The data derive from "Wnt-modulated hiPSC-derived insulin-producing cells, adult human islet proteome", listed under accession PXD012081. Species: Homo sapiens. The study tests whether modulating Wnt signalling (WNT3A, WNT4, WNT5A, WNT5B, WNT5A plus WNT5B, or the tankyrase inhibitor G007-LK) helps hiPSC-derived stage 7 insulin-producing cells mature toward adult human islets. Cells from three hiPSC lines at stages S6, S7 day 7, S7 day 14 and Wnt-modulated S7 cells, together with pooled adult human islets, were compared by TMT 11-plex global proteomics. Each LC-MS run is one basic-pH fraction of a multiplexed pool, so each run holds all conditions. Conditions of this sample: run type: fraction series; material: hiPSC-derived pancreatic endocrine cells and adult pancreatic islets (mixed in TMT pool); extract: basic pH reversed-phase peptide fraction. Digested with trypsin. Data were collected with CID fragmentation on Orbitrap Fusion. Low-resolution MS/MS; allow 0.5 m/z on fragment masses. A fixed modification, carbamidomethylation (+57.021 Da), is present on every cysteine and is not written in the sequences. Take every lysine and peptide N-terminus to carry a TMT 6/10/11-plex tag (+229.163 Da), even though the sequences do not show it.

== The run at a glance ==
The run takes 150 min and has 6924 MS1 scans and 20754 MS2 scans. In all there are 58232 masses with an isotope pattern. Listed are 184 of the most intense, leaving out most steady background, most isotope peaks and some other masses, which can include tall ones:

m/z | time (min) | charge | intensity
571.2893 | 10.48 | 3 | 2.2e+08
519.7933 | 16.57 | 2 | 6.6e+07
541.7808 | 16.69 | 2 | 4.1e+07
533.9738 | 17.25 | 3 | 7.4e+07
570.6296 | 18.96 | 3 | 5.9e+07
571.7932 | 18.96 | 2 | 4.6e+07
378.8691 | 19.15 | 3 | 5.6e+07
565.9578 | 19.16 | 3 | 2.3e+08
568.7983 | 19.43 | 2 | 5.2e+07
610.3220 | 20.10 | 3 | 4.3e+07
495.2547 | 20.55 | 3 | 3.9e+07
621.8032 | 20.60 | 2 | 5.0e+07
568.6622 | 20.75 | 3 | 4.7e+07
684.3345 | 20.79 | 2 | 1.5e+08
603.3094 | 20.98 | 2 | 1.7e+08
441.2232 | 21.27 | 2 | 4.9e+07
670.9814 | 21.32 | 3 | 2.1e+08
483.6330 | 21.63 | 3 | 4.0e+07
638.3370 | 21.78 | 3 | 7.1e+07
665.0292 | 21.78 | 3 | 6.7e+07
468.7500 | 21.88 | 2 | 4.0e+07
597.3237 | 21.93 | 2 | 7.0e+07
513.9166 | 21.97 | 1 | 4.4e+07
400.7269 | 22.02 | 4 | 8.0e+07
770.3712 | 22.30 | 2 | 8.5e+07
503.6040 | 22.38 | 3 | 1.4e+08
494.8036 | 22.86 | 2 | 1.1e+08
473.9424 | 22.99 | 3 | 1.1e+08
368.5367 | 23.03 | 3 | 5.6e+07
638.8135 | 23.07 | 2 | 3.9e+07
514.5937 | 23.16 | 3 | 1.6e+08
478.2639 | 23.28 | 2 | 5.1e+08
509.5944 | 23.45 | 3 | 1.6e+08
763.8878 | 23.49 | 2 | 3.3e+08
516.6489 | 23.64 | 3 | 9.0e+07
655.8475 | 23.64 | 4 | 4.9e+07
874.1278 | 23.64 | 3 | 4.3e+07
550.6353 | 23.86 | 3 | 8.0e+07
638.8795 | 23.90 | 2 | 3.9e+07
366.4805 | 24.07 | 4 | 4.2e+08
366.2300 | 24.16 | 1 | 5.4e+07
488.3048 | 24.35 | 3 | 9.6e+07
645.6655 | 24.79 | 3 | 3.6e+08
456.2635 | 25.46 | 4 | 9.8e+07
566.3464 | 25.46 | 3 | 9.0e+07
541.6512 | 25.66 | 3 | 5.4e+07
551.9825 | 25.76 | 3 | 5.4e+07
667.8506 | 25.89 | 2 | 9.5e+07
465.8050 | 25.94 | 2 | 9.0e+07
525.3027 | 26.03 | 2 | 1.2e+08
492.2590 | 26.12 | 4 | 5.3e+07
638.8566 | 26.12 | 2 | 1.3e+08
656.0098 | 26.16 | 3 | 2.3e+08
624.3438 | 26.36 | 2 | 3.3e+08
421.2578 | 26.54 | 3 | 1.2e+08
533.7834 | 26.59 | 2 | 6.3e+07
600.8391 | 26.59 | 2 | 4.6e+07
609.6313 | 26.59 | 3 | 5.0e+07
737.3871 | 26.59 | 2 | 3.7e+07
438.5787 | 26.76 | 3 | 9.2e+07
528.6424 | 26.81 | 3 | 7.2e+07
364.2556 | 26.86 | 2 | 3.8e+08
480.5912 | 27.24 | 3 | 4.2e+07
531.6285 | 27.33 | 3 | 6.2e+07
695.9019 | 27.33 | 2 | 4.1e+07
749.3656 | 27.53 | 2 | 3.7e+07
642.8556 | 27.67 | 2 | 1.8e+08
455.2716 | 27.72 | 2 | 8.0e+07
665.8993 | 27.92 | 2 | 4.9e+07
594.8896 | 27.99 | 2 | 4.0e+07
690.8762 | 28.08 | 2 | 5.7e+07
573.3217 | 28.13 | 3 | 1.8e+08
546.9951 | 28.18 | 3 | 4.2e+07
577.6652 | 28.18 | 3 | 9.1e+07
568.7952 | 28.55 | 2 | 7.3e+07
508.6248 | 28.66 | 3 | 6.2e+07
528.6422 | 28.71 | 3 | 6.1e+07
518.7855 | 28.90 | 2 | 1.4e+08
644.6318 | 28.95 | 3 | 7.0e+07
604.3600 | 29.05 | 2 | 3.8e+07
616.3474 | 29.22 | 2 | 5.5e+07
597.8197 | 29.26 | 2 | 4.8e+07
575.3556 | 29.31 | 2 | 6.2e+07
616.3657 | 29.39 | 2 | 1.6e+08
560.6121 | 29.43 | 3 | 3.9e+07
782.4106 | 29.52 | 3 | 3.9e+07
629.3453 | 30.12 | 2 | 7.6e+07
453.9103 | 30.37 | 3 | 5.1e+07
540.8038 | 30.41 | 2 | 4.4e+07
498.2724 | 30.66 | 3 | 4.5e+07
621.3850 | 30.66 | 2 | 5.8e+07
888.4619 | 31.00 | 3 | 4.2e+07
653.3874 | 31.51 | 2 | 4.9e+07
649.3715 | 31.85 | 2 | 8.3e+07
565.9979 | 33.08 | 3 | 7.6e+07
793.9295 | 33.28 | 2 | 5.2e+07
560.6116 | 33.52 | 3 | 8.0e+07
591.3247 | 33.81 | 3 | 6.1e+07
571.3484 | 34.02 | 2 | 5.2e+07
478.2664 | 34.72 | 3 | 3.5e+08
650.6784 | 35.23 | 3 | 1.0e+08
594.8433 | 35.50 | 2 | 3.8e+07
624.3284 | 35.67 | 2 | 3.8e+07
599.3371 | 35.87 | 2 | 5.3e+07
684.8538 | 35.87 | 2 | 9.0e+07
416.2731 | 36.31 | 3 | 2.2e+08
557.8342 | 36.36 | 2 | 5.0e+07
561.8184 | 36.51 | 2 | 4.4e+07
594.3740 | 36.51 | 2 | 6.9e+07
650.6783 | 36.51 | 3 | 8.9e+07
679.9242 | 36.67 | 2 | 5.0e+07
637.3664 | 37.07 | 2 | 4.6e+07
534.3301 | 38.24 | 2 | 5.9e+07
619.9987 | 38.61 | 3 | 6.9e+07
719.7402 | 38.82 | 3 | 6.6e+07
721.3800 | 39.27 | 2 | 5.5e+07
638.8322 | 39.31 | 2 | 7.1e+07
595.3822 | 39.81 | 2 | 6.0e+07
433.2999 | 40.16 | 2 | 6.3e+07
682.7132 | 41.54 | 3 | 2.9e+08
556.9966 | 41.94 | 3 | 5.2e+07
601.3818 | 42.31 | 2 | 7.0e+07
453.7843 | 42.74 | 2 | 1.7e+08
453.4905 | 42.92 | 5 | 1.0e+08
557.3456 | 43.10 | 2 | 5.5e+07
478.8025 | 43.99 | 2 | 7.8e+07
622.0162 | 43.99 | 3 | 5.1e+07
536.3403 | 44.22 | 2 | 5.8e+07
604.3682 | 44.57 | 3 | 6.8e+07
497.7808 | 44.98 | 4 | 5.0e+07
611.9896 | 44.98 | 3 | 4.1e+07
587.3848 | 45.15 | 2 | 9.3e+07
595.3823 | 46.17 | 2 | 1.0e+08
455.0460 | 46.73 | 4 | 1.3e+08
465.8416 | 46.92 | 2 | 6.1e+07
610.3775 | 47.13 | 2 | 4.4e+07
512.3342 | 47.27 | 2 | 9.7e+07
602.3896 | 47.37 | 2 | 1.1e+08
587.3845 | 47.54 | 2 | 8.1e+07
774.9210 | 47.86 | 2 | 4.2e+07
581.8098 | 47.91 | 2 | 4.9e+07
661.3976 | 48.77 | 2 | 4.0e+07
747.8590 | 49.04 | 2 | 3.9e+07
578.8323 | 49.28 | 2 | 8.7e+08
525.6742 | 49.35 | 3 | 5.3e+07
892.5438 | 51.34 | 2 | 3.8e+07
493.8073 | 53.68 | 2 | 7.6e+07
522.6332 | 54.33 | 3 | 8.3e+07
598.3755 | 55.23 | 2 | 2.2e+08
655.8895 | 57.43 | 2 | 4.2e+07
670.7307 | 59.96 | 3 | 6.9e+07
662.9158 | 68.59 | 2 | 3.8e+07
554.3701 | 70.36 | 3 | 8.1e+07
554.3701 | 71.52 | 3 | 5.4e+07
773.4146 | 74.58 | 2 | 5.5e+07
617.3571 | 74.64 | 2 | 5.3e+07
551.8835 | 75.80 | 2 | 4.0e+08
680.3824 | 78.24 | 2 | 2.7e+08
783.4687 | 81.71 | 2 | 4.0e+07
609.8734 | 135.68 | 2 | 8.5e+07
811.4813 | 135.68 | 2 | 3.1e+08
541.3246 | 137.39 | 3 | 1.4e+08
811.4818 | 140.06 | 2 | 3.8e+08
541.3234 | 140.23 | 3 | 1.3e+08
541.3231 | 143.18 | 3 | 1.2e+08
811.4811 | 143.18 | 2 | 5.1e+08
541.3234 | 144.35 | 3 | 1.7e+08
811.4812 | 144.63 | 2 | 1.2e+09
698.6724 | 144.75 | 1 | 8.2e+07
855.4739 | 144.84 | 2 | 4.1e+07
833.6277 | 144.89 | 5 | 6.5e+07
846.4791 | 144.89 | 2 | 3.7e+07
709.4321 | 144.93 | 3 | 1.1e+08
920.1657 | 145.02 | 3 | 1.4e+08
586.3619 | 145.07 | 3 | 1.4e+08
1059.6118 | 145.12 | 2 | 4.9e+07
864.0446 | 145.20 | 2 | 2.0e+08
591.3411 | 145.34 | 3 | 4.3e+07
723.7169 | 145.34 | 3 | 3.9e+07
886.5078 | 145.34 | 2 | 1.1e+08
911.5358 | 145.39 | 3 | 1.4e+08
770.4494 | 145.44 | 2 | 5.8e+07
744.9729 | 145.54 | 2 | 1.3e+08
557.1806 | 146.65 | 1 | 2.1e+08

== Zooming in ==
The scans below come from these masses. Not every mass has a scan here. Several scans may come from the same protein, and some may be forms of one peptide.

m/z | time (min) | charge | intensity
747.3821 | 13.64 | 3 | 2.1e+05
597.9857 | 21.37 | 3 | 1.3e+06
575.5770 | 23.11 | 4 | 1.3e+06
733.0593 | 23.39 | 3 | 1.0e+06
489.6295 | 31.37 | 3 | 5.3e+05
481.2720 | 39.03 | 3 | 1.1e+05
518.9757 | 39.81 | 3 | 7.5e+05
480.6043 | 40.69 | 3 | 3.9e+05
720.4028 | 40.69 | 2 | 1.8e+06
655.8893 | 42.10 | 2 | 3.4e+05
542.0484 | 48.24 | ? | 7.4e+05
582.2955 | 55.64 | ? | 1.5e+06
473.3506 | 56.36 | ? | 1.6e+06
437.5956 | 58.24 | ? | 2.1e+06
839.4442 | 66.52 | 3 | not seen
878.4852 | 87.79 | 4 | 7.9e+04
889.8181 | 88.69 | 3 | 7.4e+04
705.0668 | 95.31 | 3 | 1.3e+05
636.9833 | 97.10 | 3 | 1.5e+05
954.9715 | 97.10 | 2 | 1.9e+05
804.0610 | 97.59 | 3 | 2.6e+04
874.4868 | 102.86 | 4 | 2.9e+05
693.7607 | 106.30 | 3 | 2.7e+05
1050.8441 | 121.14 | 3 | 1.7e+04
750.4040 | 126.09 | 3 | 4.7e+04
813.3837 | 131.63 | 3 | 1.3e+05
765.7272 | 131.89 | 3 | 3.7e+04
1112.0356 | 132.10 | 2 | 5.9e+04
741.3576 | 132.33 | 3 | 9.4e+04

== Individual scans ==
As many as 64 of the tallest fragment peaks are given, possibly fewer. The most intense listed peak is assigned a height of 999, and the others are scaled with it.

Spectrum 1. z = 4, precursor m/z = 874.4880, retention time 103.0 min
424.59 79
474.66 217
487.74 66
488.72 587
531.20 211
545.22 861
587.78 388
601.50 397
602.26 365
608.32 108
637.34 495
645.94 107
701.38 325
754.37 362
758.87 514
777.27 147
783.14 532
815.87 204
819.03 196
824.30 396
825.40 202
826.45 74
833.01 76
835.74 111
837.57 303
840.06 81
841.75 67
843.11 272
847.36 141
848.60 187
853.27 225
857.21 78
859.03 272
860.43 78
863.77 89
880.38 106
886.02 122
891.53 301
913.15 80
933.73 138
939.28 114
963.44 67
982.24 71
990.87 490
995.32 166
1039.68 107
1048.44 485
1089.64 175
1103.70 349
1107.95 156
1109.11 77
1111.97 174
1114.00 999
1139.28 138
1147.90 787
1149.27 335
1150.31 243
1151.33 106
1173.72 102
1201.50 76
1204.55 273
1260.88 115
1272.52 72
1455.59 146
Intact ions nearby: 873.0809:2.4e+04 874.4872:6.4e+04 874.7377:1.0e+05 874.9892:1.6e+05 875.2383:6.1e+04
Ions assigned: 424.59 b3²⁺, 488.72 b4²⁺, 545.22 b5²⁺, 601.50 b6²⁺, 608.32 y3, 637.34 b7²⁺, 701.38 b8²⁺, 758.87 b9²⁺, 815.87 b10²⁺, 824.30 y5, 825.40 y5+i, 847.36 b3, 880.38 b11²⁺, 933.73 y12²⁺, 939.28 y6, 990.87 y13²⁺, 995.32 b13²⁺, 1048.44 y14²⁺, 1111.97 y15²⁺, 1147.90 y16²⁺, 1149.27 y8, 1150.31 y8+i, 1173.72 b14²⁺ or a6, 1201.50 b6, 1204.55 y17²⁺, 1260.88 y18²⁺, 1272.52 b7
Peptide: KPYQLIAQDNETEKPIDSETKM
Chance of being right: 99%
Not ruled out: none
From: Excitatory amino acid transporter 1 (SLC1A3, P43003)

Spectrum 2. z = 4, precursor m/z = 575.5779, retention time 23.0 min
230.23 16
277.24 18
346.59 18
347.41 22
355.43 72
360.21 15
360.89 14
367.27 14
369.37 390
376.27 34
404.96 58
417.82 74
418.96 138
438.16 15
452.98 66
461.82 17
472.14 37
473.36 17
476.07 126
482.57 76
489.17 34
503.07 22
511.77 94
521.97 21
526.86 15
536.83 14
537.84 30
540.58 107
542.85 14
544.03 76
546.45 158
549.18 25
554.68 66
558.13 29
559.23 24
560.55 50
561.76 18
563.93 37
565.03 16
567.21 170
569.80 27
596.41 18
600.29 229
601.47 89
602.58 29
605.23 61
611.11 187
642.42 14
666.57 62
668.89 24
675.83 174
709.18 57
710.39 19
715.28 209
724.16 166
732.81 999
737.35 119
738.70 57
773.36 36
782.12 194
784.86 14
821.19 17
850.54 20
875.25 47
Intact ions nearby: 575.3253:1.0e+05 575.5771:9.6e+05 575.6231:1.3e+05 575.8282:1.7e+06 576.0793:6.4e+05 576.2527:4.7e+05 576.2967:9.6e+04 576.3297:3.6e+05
Ions assigned: 369.37 b4²⁺, 376.27 y1, 418.96 b5²⁺, 476.07 b6²⁺, 540.58 b7²⁺, 546.45 y5²⁺, 600.29 b3, 601.47 b3+i, 611.11 y6²⁺, 668.89 b9²⁺, 675.83 y7²⁺, 732.81 y8²⁺, 737.35 b4, 782.12 y9²⁺, 850.54 y10²⁺
Peptide: EIQHVNEEQETKK
Chance of being right: 99%
Not ruled out: none
From: Rho GTPase-activating protein 29 (ARHGAP29, Q52LW3)

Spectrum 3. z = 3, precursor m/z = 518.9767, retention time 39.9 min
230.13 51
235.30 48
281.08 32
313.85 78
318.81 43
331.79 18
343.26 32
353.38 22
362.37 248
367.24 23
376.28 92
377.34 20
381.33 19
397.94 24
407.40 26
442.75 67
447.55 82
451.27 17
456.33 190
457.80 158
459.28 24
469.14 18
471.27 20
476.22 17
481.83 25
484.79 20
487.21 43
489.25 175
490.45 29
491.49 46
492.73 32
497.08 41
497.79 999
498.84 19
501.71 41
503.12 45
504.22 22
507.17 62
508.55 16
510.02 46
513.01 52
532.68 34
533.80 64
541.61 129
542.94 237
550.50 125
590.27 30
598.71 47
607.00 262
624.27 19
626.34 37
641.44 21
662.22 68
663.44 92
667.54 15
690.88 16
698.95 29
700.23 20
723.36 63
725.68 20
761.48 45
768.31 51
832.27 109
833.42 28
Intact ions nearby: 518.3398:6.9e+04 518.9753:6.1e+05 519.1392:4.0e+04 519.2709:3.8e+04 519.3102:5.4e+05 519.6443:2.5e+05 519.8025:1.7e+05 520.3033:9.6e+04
Ions assigned: 362.37 y4²⁺, 376.28 y1, 377.34 y1+i, 447.55 y6²⁺, 456.33 b7-H2O²⁺, 471.27 y2-H2O, 489.25 y2, 490.45 y2+i, 533.80 b8²⁺, 590.27 b9²⁺, 626.34 y3, 662.22 b4, 723.36 y4, 832.27 b6, 833.42 b6+i
Peptide: VGM[+15.9949]EVAPHLK
Chance of being right: 90%
Not ruled out: none
From: VPS35 endosomal protein-sorting factor-like (VPS35L, Q7Z3J2)

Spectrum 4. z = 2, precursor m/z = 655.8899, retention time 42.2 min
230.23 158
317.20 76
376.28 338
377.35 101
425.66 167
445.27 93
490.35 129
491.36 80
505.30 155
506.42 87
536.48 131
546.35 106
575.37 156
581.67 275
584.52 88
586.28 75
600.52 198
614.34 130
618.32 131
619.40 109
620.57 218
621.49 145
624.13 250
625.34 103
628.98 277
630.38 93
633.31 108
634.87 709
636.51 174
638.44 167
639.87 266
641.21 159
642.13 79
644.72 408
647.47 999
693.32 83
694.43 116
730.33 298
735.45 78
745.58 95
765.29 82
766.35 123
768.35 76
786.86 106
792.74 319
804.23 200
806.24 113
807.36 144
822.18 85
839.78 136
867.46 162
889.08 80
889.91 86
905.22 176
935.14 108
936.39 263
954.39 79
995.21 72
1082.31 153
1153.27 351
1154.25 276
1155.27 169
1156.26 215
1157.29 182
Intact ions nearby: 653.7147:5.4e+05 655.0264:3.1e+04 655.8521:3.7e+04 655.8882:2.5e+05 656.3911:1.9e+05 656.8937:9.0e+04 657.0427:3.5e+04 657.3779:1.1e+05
Ions assigned: 317.20 b1, 376.28 y1, 377.35 y1+i, 445.27 b2, 505.30 y2, 546.35 b3, 618.32 y3, 693.32 b4, 765.29 y4
Peptide: SQTFLEK
Chance of being right: 98%
Not ruled out: none
From: Torsin-1A-interacting protein 1 (TOR1AIP1, Q5JTV8)

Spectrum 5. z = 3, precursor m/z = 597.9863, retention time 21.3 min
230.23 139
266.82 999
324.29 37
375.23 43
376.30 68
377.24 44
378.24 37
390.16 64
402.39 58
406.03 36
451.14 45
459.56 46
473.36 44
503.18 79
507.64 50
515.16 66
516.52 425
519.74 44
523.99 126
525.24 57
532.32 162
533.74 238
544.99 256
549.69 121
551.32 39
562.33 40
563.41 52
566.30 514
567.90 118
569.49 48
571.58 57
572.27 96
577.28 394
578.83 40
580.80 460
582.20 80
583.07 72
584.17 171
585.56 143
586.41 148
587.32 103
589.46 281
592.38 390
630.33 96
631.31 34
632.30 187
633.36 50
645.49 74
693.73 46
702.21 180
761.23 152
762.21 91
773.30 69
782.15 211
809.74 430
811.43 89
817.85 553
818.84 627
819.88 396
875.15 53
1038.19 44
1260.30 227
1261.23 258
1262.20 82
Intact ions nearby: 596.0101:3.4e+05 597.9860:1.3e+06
Ions assigned: 266.82 y2²⁺, 324.29 y3²⁺, 390.16 b1, 402.39 y5²⁺, 503.18 b2, 516.52 y7²⁺, 523.99 b7²⁺, 532.32 y2, 572.27 y8-NH3²⁺ or y8-H2O²⁺, 580.80 y8²⁺, 630.33 y3-NH3, 631.31 y3-NH3+i, 632.30 b3, 633.36 b3+i, 645.49 y9²⁺, 702.21 y10²⁺, 761.23 b4, 762.21 b4+i, 809.74 b10²⁺, 875.15 b5, 1260.30 b9
Peptide: CLEENNGVDKR
Chance of being right: 85%
Not ruled out: CIEENNGVDKR (confidence 10%)
From: Excitatory amino acid transporter 1 (SLC1A3, P43003) (or a close relative)

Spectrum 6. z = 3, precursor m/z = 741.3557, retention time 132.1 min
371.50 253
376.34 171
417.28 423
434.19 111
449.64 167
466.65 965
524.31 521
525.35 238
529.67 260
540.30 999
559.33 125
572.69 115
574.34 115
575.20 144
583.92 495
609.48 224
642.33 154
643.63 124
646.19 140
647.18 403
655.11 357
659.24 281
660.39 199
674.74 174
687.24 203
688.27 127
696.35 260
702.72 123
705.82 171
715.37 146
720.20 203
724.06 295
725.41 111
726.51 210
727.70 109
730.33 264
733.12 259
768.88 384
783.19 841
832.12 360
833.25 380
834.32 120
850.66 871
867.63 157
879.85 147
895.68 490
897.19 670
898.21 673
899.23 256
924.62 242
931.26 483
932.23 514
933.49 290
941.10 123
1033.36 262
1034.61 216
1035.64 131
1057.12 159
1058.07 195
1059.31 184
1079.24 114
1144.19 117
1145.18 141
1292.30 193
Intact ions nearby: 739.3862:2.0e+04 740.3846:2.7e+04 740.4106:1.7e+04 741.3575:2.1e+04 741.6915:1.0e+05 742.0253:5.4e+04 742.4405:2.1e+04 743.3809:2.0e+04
Ions assigned: 524.31 y4, 525.35 y4+i, 572.69 y9²⁺, 574.34 b9-H2O²⁺, 646.19 y10²⁺, 687.24 y5, 702.72 b11-H2O²⁺, 733.12 b5, 768.88 b12²⁺, 832.12 b6, 897.19 y7, 931.26 b7, 1057.12 y8, 1144.19 y9
Peptide: GTANCVVFSCPLYSFDR
Chance of being right: 99%
Not ruled out: none
From: Integrin alpha-7 (ITGA7, Q13683)

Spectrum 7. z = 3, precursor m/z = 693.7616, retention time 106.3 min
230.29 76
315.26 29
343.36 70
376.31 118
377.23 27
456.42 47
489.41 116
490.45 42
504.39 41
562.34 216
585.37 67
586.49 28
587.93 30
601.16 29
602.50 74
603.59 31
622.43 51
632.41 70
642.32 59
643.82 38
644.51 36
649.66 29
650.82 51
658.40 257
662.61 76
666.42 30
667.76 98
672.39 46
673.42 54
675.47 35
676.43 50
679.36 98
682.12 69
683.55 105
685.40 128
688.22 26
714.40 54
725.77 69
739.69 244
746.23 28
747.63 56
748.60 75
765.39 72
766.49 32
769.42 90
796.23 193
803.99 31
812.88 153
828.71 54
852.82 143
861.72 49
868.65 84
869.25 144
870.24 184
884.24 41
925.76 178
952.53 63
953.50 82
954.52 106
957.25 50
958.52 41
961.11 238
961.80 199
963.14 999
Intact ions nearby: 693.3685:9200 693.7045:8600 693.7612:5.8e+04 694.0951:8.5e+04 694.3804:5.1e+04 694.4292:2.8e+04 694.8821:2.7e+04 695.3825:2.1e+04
Ions assigned: 315.26 a1, 343.36 b1, 376.31 y1, 377.23 y1+i, 456.42 b2, 489.41 y2, 490.45 y2+i, 562.34 y5²⁺, 602.50 y3, 603.59 y3+i, 683.55 y7²⁺, 714.40 b4, 765.39 y4, 766.49 y4+i, 796.23 b9²⁺, 812.88 y9²⁺, 852.82 b10²⁺, 869.25 y10²⁺
Peptide: LIEENEKYILK
Chance of being right: 99%
Not ruled out: none
From: Neural cell adhesion molecule 2 (NCAM2, O15394)

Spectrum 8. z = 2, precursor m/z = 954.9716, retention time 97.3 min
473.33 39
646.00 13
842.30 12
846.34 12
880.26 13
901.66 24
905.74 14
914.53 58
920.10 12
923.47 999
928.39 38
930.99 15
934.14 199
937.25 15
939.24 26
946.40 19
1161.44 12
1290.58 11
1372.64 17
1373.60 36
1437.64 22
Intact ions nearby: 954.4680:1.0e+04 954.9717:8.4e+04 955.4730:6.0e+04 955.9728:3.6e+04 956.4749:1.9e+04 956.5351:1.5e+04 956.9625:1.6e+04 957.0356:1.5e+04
Ions assigned: 473.33 b3, 934.14 b7, 1290.58 b10
Peptide: AGDM[+15.9949]ENAENILTVMR
Chance of being right: 90%
Not ruled out: none
From: Leucine-rich PPR motif-containing protein, mitochondrial (LRPPRC, P42704)

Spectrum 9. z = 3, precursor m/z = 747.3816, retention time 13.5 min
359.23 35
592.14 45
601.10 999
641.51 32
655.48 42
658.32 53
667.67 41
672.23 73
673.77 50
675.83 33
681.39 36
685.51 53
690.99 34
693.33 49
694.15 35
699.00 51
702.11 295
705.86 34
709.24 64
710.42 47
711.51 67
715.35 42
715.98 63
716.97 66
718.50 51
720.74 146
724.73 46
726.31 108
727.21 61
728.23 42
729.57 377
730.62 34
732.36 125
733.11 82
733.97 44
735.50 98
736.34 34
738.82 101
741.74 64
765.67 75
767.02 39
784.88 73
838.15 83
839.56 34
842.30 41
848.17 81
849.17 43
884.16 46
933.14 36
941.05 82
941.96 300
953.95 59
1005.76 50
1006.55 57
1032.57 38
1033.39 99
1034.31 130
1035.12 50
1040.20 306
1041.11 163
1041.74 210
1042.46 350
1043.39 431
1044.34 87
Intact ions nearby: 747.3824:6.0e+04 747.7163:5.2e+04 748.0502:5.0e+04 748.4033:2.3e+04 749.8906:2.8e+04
Ions assigned: 601.10 y9²⁺, 658.32 y10²⁺, 672.23 y6, 702.11 y11²⁺, 709.24 b4, 784.88 b10²⁺, 838.15 b5, 848.17 y13²⁺, 941.96 b13²⁺, 1033.39 b15²⁺, 1040.20 b7, 1041.11 b7+i
Peptide: SQTYESDGKNQANPSR
Chance of being right: 99%
Not ruled out: none
From: Disintegrin and metalloproteinase domain-containing protein 9 (ADAM9, Q13443)

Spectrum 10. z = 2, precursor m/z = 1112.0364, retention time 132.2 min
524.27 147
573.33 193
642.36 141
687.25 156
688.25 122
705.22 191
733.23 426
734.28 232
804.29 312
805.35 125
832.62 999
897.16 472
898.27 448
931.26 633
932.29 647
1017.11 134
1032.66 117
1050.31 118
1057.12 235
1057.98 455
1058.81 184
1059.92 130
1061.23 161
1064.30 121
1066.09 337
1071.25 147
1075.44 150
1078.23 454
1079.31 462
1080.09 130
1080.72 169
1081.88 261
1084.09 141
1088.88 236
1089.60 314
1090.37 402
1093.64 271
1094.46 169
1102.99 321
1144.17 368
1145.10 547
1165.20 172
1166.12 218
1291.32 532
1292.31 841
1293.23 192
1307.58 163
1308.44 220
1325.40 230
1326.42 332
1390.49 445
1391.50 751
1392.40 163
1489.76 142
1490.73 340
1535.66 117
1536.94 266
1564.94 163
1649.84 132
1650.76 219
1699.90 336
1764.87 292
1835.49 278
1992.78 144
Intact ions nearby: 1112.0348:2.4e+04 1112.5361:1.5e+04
Ions assigned: 524.27 y4, 573.33 b4, 687.25 y5, 705.22 a5, 733.23 b5, 734.28 b5+i, 804.29 a6, 897.16 y7, 931.26 b7, 1050.31 a8, 1057.12 y8, 1061.23 b8-NH3, 1078.23 b8, 1144.17 y9, 1165.20 b9, 1291.32 y10, 1308.44 b10-NH3, 1325.40 b10, 1390.49 y11, 1535.66 b12
Peptide: GTANCVVFSCPLYSFDR via the M+1 peak
Chance of being right: 99%
Not ruled out: none
From: Integrin alpha-7 (ITGA7, Q13683)

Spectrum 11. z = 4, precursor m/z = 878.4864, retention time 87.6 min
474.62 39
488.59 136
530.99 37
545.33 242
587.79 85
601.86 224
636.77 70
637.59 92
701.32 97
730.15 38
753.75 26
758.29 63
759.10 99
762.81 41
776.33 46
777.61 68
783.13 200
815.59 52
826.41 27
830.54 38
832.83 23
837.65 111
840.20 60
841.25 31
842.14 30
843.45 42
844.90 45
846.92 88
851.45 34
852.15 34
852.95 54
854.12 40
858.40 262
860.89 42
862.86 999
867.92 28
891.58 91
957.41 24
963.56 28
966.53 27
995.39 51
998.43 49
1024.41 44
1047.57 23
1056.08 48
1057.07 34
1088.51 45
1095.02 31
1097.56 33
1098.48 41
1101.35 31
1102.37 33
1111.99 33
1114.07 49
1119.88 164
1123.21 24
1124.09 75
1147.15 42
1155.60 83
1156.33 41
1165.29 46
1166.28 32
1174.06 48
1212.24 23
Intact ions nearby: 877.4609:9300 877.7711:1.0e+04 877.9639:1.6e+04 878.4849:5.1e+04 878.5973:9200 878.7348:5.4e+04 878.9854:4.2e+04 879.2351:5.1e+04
Against scan 1, this peptide measures about 15.99 Da heavier. Recurring here: that scan's b4²⁺, b5²⁺, b6²⁺ and b8²⁺. Shifted by that mass, divided by the ion's charge: that scan's y14²⁺ to 1056.08, y15²⁺ to 1119.88, y16²⁺ to 1155.60, y17²⁺ to 1212.24.
Ions assigned: 488.59 b4²⁺, 545.33 b5²⁺, 601.86 b6²⁺, 701.32 b8²⁺, 783.13 b14³⁺, 830.54 b3-NH3, 891.58 b17³⁺, 1056.08 y14²⁺, 1119.88 y15²⁺, 1155.60 y16²⁺, 1212.24 y17²⁺
Peptide: KPYQLIAQDNETEKPIDSETKM[+15.9949]
Chance of being right: 99%
Not ruled out: none
From: Excitatory amino acid transporter 1 (SLC1A3, P43003)

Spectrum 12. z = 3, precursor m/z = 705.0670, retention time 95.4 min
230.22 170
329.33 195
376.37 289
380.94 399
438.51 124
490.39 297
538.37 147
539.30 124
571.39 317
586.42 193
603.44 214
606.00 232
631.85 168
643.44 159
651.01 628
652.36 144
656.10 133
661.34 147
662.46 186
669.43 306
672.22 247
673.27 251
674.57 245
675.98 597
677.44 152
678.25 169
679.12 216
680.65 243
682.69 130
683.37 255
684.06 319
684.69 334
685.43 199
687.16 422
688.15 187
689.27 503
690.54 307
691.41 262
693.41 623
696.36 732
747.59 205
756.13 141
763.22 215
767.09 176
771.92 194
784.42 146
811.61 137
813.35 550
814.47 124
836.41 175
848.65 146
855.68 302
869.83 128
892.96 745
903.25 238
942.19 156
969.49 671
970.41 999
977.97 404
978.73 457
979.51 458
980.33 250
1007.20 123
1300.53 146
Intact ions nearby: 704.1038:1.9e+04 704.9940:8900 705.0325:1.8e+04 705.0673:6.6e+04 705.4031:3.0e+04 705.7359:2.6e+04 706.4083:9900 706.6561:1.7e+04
Ions assigned: 329.33 b1, 380.94 y4²⁺, 438.51 y5²⁺, 538.37 y7²⁺, 571.39 b3, 651.01 y9²⁺, 677.44 b10²⁺, 771.92 y11²⁺, 813.35 b5, 814.47 b5+i, 836.41 y12²⁺, 892.96 y13²⁺, 970.41 b13²⁺, 1300.53 y9
Peptide: VIEEIPQAEDKLDR
Chance of being right: 99%
Not ruled out: none
From: Tumor necrosis factor receptor superfamily member 21 (TNFRSF21, O75509)

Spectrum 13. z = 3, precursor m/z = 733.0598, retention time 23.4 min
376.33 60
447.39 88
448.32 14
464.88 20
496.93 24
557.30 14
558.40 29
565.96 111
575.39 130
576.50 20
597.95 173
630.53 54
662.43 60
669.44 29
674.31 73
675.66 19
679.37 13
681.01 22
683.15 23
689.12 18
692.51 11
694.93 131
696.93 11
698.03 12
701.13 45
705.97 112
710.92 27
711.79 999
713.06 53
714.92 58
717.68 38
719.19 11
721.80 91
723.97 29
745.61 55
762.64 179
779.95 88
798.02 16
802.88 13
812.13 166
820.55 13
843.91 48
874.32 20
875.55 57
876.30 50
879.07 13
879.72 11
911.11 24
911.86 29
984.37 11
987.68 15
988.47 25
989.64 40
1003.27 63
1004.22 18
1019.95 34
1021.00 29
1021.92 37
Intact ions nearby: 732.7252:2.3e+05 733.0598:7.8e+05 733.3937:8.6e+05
Ions assigned: 376.33 y1, 447.39 y2, 448.32 y2+i, 558.40 y3-NH3, 575.39 y3, 576.50 y3+i, 597.95 b6²⁺, 662.43 b7²⁺, 745.61 y5, 762.64 b9²⁺, 812.13 b10²⁺
Peptide: KM[+15.9949]EESDEEAVQAK
Chance of being right: 99%
Not ruled out: none
From: Lysine-specific demethylase 2A (KDM2A, Q9Y2K7)

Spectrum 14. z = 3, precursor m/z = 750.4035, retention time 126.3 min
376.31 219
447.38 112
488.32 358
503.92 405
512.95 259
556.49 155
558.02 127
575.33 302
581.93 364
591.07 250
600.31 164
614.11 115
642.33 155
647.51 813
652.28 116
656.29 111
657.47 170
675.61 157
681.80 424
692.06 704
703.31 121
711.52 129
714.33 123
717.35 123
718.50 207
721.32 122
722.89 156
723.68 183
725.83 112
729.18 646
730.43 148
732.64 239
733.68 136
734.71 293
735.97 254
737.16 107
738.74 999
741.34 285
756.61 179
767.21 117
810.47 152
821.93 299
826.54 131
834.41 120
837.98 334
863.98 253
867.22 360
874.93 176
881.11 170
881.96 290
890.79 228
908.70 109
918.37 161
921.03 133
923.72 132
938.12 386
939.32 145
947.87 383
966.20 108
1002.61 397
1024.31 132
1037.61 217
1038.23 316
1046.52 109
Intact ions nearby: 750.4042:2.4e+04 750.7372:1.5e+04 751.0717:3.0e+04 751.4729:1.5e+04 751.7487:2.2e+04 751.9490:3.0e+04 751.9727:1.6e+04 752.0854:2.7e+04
Ions assigned: 488.32 y4, 556.49 b9²⁺, 575.33 y5, 600.31 b4, 647.51 b11-H2O²⁺, 692.06 b12²⁺, 721.32 y6-NH3, 756.61 b13²⁺, 810.47 b6, 837.98 b14²⁺, 867.22 y7, 1002.61 b17²⁺, 1038.23 b18²⁺
Peptide: PTTAPITISSLAEYSNQAR
Chance of being right: 90%
Not ruled out: none
From: Rho GTPase-activating protein 29 (ARHGAP29, Q52LW3)

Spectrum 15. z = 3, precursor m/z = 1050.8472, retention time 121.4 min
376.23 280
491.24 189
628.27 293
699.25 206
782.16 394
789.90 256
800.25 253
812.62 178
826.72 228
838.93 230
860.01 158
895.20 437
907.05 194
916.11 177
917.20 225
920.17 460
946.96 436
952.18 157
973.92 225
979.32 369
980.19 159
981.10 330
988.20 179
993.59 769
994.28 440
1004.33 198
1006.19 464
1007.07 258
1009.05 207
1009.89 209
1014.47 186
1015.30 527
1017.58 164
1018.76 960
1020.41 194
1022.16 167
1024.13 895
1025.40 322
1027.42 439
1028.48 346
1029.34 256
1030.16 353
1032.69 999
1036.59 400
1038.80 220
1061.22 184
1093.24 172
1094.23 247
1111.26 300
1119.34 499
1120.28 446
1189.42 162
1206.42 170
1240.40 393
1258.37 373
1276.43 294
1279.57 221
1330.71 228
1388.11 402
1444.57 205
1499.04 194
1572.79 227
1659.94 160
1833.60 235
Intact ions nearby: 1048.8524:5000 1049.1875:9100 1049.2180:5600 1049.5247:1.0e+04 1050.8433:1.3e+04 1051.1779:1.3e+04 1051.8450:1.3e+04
Ions assigned: 491.24 y2 or b3, 628.27 y3, 699.25 y4, 782.16 b5, 789.90 y12²⁺, 800.25 y5, 895.20 b6, 946.96 y14²⁺, 981.10 b15²⁺, 1020.41 y15²⁺, 1061.22 y7, 1093.24 b17-H2O²⁺ or b8-H2O, 1111.26 b8, 1189.42 y8, 1240.40 b9-H2O, 1258.37 b9, 1276.43 y9, 1330.71 y20²⁺ or b21²⁺, 1388.11 b22²⁺, 1444.57 b10
Peptide: SSSQYIESFWQSSQSQNFTAHDK
Chance of being right: 99%
Not ruled out: none
From: Torsin-1A-interacting protein 1 (TOR1AIP1, Q5JTV8)

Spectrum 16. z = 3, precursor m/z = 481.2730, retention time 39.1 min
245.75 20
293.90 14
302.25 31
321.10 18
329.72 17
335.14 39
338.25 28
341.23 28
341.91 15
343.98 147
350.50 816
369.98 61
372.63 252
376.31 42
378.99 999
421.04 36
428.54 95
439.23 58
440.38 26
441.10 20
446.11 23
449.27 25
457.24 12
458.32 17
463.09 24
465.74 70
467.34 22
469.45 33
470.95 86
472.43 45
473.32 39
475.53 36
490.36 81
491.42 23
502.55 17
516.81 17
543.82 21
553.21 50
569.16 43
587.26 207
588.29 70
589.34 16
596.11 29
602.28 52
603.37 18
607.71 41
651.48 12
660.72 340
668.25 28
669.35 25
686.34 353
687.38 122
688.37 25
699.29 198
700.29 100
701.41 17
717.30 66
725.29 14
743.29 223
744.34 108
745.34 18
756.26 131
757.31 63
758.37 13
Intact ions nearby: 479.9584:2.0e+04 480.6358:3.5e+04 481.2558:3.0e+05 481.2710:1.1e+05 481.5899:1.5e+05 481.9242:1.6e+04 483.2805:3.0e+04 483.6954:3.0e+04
Ions assigned: no ion series assigned
Peptide: no reliable match

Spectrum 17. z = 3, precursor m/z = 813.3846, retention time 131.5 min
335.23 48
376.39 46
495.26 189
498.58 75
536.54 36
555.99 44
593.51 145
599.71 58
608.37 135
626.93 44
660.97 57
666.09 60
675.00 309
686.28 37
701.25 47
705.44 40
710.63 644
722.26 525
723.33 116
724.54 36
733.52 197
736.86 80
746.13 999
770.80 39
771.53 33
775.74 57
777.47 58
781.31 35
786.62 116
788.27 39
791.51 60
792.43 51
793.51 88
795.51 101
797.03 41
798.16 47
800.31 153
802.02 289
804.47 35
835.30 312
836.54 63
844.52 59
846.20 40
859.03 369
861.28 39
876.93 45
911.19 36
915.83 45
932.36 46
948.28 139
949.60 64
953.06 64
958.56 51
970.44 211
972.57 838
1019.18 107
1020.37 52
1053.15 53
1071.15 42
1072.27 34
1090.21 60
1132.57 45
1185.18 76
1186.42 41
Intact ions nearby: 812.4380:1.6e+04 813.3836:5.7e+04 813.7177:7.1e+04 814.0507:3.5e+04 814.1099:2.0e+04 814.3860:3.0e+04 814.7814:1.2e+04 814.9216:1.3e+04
Ions assigned: 335.23 y2, 495.26 y3, 593.51 b9²⁺, 608.37 y4, 675.00 b10²⁺, 710.63 b11²⁺, 722.26 y5, 723.33 y5+i, 746.13 b12²⁺, 793.51 b13-H2O²⁺, 835.30 y6, 859.03 b14²⁺, 948.28 y7, 970.44 b6, 972.57 b16²⁺, 1019.18 y8, 1020.37 y8+i, 1132.57 b18²⁺
Peptide: YESDM[+15.9949]VTGGYAALINLCCR
Chance of being right: 99%
Not ruled out: none
From: Leucine-rich PPR motif-containing protein, mitochondrial (LRPPRC, P42704)

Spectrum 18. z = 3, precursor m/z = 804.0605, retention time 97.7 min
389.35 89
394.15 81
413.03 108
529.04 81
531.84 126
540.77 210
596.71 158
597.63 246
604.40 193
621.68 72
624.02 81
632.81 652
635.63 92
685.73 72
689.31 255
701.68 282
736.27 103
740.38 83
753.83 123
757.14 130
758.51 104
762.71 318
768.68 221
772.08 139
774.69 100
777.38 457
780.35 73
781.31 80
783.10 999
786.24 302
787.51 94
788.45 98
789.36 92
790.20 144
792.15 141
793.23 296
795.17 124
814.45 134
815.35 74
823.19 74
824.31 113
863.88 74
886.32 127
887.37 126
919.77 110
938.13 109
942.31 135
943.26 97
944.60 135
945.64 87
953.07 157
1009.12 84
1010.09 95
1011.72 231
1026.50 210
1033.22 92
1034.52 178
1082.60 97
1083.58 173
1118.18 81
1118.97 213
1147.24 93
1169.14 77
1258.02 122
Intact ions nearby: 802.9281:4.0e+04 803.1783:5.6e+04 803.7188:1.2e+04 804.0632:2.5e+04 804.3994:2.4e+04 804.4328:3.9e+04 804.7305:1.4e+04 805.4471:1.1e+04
Ions assigned: 389.35 y3, 604.40 b3, 621.68 b9²⁺, 736.27 y6, 814.45 b5, 815.35 b5+i, 823.19 y7, 1011.72 b16²⁺
Peptide: FINPIQNGQCADSTM[+15.9949]VDVR
Chance of being right: 90%
Not ruled out: none
From: Transcriptional regulator ATRX (ATRX, P46100)

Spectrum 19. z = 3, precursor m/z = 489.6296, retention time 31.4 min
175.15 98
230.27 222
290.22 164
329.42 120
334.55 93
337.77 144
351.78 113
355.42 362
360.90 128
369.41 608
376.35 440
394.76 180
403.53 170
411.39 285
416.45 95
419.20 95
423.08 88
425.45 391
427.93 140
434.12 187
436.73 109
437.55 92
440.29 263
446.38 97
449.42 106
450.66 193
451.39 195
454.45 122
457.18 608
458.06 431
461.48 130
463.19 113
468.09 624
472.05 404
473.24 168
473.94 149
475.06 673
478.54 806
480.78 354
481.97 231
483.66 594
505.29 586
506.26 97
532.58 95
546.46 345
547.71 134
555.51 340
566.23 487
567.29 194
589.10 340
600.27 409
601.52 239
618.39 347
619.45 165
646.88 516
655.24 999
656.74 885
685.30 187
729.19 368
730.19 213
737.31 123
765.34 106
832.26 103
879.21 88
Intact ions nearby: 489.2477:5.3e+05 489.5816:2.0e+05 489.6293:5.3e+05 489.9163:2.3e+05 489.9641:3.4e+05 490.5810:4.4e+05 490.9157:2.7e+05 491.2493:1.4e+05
Compared with scan 4, the neutral mass is about 156.10 Da heavier. Recurring here: that scan's y1, y2, y3 and y4.
Ions assigned: 351.78 b4²⁺, 376.35 y1, 416.45 b5-H2O²⁺, 425.45 b5²⁺, 434.12 y5²⁺, 483.66 prec-H2O³⁺, 505.29 y2, 506.26 y2+i, 546.46 b7²⁺, 618.39 y3, 619.45 y3+i, 765.34 y4
Peptide: RSQTFLEK
Chance of being right: 99%
Not ruled out: none
From: Torsin-1A-interacting protein 1 (TOR1AIP1, Q5JTV8)

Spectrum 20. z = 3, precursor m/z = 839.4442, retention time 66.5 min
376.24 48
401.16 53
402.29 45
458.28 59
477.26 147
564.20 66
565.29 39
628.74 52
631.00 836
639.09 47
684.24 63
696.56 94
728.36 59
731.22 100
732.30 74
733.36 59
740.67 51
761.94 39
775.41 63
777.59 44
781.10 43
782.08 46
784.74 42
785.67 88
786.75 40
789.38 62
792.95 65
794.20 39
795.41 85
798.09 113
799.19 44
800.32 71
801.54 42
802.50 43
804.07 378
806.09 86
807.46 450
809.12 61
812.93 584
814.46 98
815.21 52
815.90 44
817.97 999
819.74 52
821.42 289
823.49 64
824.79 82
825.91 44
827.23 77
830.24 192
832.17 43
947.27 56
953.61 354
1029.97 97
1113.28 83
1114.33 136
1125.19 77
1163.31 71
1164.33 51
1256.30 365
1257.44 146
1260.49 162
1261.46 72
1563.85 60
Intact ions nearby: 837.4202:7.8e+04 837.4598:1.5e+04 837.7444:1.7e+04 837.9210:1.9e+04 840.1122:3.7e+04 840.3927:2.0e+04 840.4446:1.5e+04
Ions assigned: 477.26 y6²⁺, 628.74 b9²⁺, 631.00 y9²⁺, 684.24 b4, 696.56 y10²⁺, 728.36 y4, 782.08 b12²⁺, 804.07 y12²⁺, 812.93 b5, 953.61 y6, 1029.97 y16²⁺, 1125.19 b8, 1163.31 y8, 1164.33 y8+i, 1256.30 b9, 1257.44 b9+i, 1260.49 y9, 1261.46 y9+i
Peptide: VEPEEPSQMPPLPQSHQK
Chance of being right: 99%
Not ruled out: none
From: Homeobox and leucine zipper protein Homez (HOMEZ, Q8IX15)

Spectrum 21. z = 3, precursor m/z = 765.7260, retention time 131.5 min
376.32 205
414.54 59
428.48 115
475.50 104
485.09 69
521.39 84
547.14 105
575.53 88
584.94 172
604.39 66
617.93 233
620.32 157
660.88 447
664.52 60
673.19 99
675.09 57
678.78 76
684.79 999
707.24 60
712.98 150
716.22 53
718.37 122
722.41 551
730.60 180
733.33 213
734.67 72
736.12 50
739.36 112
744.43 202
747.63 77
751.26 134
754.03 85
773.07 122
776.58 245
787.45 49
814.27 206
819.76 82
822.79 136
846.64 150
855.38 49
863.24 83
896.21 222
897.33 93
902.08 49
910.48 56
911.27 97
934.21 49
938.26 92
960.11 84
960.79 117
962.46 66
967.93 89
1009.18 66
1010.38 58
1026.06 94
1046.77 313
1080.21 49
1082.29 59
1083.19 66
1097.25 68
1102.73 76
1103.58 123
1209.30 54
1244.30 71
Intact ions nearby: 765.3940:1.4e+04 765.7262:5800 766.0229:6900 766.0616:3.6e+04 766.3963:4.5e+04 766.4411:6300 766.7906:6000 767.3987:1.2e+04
Ions assigned: 376.32 y1, 428.48 a2, 475.50 y2, 575.53 a3, 604.39 y3, 664.52 b9-H2O²⁺, 739.36 y10²⁺, 751.26 y4, 773.07 b11²⁺, 846.64 b12²⁺, 902.08 b13-H2O²⁺, 911.27 b13²⁺, 960.79 b14²⁺
Peptide: LLM[+15.9949]SEDYFTQAM[+15.9949]EVK
Chance of being right: 99%
Not ruled out: none
From: Leucine-rich PPR motif-containing protein, mitochondrial (LRPPRC, P42704)

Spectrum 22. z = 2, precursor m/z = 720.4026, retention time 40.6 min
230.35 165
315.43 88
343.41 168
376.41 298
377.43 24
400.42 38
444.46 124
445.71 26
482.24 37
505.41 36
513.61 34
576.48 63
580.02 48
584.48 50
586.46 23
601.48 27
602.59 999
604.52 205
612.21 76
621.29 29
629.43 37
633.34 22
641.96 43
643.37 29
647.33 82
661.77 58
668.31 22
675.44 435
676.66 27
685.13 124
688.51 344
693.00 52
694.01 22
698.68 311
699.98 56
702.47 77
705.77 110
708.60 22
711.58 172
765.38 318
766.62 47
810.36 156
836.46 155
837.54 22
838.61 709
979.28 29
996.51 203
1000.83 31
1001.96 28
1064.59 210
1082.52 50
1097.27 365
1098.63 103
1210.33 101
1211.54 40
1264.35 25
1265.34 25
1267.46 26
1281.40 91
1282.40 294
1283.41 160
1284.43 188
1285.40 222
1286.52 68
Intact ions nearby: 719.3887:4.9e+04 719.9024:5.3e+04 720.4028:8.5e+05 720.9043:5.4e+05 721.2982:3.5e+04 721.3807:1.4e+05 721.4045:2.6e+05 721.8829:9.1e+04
Ions assigned: 315.43 a1, 343.41 b1, 376.41 y1, 377.43 y1+i, 444.46 b2, 505.41 y2, 576.48 a3, 584.48 y3-H2O, 586.46 b3-H2O, 602.59 y3, 604.52 b3, 675.44 b4, 711.58 prec-H2O²⁺, 765.38 y4, 836.46 y5, 837.54 y5+i, 838.61 b5, 996.51 y6, 1064.59 b7, 1097.27 y7
Peptide: LTCAYPEK
Chance of being right: 99%
Not ruled out: none
From: Trophoblast glycoprotein (TPBG, Q13641)

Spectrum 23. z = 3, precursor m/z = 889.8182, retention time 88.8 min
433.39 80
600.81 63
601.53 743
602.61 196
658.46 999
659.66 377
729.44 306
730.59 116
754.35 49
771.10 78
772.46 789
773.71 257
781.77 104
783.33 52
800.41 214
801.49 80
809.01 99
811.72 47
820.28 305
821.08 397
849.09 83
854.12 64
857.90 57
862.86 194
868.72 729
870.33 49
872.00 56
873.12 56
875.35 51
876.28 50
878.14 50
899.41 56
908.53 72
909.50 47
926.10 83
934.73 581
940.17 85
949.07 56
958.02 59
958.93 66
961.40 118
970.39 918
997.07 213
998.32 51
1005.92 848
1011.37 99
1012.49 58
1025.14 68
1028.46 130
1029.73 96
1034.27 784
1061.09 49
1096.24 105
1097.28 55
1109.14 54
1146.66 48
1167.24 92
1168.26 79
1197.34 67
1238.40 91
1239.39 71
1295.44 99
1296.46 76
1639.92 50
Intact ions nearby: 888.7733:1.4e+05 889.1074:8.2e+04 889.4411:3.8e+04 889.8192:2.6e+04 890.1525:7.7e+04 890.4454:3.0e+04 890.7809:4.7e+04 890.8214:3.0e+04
Ions assigned: 433.39 y2, 601.53 y4, 602.61 y4+i, 658.46 y5, 659.66 y5+i, 729.44 y6, 730.59 y6+i, 754.35 b5-H2O, 771.10 b13²⁺, 772.46 b5, 800.41 y7 or y14²⁺, 899.41 y8, 934.73 b16²⁺, 961.40 b17-H2O²⁺ or b17-NH3²⁺, 970.39 b17²⁺, 1005.92 b18²⁺, 1025.14 b19-H2O²⁺, 1028.46 y9, 1034.27 b19²⁺, 1109.14 b21-H2O²⁺, 1146.66 b22²⁺, 1639.92 b14
Peptide: VENSIPAAGETQNVEVAAGPAGK
Chance of being right: 99%
Not ruled out: none
From: Spliceosome associated factor 3, U4/U6 recycling protein (SART3, Q15020)

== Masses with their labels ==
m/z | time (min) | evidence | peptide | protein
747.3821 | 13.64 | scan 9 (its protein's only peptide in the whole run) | SQTYESDGKNQANPSR | ADAM9 (rests on one peptide)
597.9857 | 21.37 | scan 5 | CLEENNGVDKR | SLC1A3 (or a close relative)
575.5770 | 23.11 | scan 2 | EIQHVNEEQETKK | ARHGAP29
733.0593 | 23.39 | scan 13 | KM[+15.9949]EESDEEAVQAK | KDM2A
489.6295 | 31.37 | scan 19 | RSQTFLEK | TOR1AIP1
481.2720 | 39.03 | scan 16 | unassigned | -
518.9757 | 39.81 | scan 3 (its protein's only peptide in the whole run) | VGM[+15.9949]EVAPHLK | VPS35L (rests on one peptide)
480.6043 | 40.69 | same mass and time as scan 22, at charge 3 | LTCAYPEK | TPBG
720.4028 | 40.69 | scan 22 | LTCAYPEK | TPBG
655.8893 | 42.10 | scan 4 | SQTFLEK | TOR1AIP1
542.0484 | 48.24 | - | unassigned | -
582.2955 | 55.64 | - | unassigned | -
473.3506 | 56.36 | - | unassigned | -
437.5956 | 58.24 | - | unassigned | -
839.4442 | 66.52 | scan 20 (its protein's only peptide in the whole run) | VEPEEPSQMPPLPQSHQK | HOMEZ (rests on one peptide)
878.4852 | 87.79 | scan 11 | KPYQLIAQDNETEKPIDSETKM[+15.9949] | SLC1A3
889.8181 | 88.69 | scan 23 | VENSIPAAGETQNVEVAAGPAGK | SART3
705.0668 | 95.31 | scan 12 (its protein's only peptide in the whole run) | VIEEIPQAEDKLDR | TNFRSF21 (rests on one peptide)
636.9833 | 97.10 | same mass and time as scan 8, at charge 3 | AGDM[+15.9949]ENAENILTVMR | LRPPRC
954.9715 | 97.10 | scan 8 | AGDM[+15.9949]ENAENILTVMR | LRPPRC
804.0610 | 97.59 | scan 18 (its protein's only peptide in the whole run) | FINPIQNGQCADSTM[+15.9949]VDVR | ATRX (rests on one peptide)
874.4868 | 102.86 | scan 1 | KPYQLIAQDNETEKPIDSETKM | SLC1A3
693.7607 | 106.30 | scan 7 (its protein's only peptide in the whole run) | LIEENEKYILK | NCAM2 (rests on one peptide)
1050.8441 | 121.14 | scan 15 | SSSQYIESFWQSSQSQNFTAHDK | TOR1AIP1
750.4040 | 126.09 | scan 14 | PTTAPITISSLAEYSNQAR | ARHGAP29
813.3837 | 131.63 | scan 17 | YESDM[+15.9949]VTGGYAALINLCCR | LRPPRC
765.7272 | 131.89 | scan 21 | LLM[+15.9949]SEDYFTQAM[+15.9949]EVK | LRPPRC
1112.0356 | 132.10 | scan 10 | GTANCVVFSCPLYSFDR via the M+1 peak | ITGA7
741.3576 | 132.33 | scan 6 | GTANCVVFSCPLYSFDR | ITGA7

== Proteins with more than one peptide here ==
- Scans 1, 5 and 11: 2 peptides of Excitatory amino acid transporter 1 (SLC1A3, P43003). These scans cover residues 375-385 and 521-542 of its 542 residues. 1 of the peptides could also come from a close relative.
- Scans 2 and 14: 2 peptides of Rho GTPase-activating protein 29 (ARHGAP29, Q52LW3). These scans cover residues 769-781 and 855-873 of its 1261 residues.
- Scans 4, 15 and 19: 3 peptides of Torsin-1A-interacting protein 1 (TOR1AIP1, Q5JTV8). These scans cover residues 252-274 and 389-396 of its 583 residues.
- Scans 8, 17 and 21: 3 peptides of Leucine-rich PPR motif-containing protein, mitochondrial (LRPPRC, P42704). These scans cover residues 245-259, 705-723 and 1076-1090 of its 1394 residues.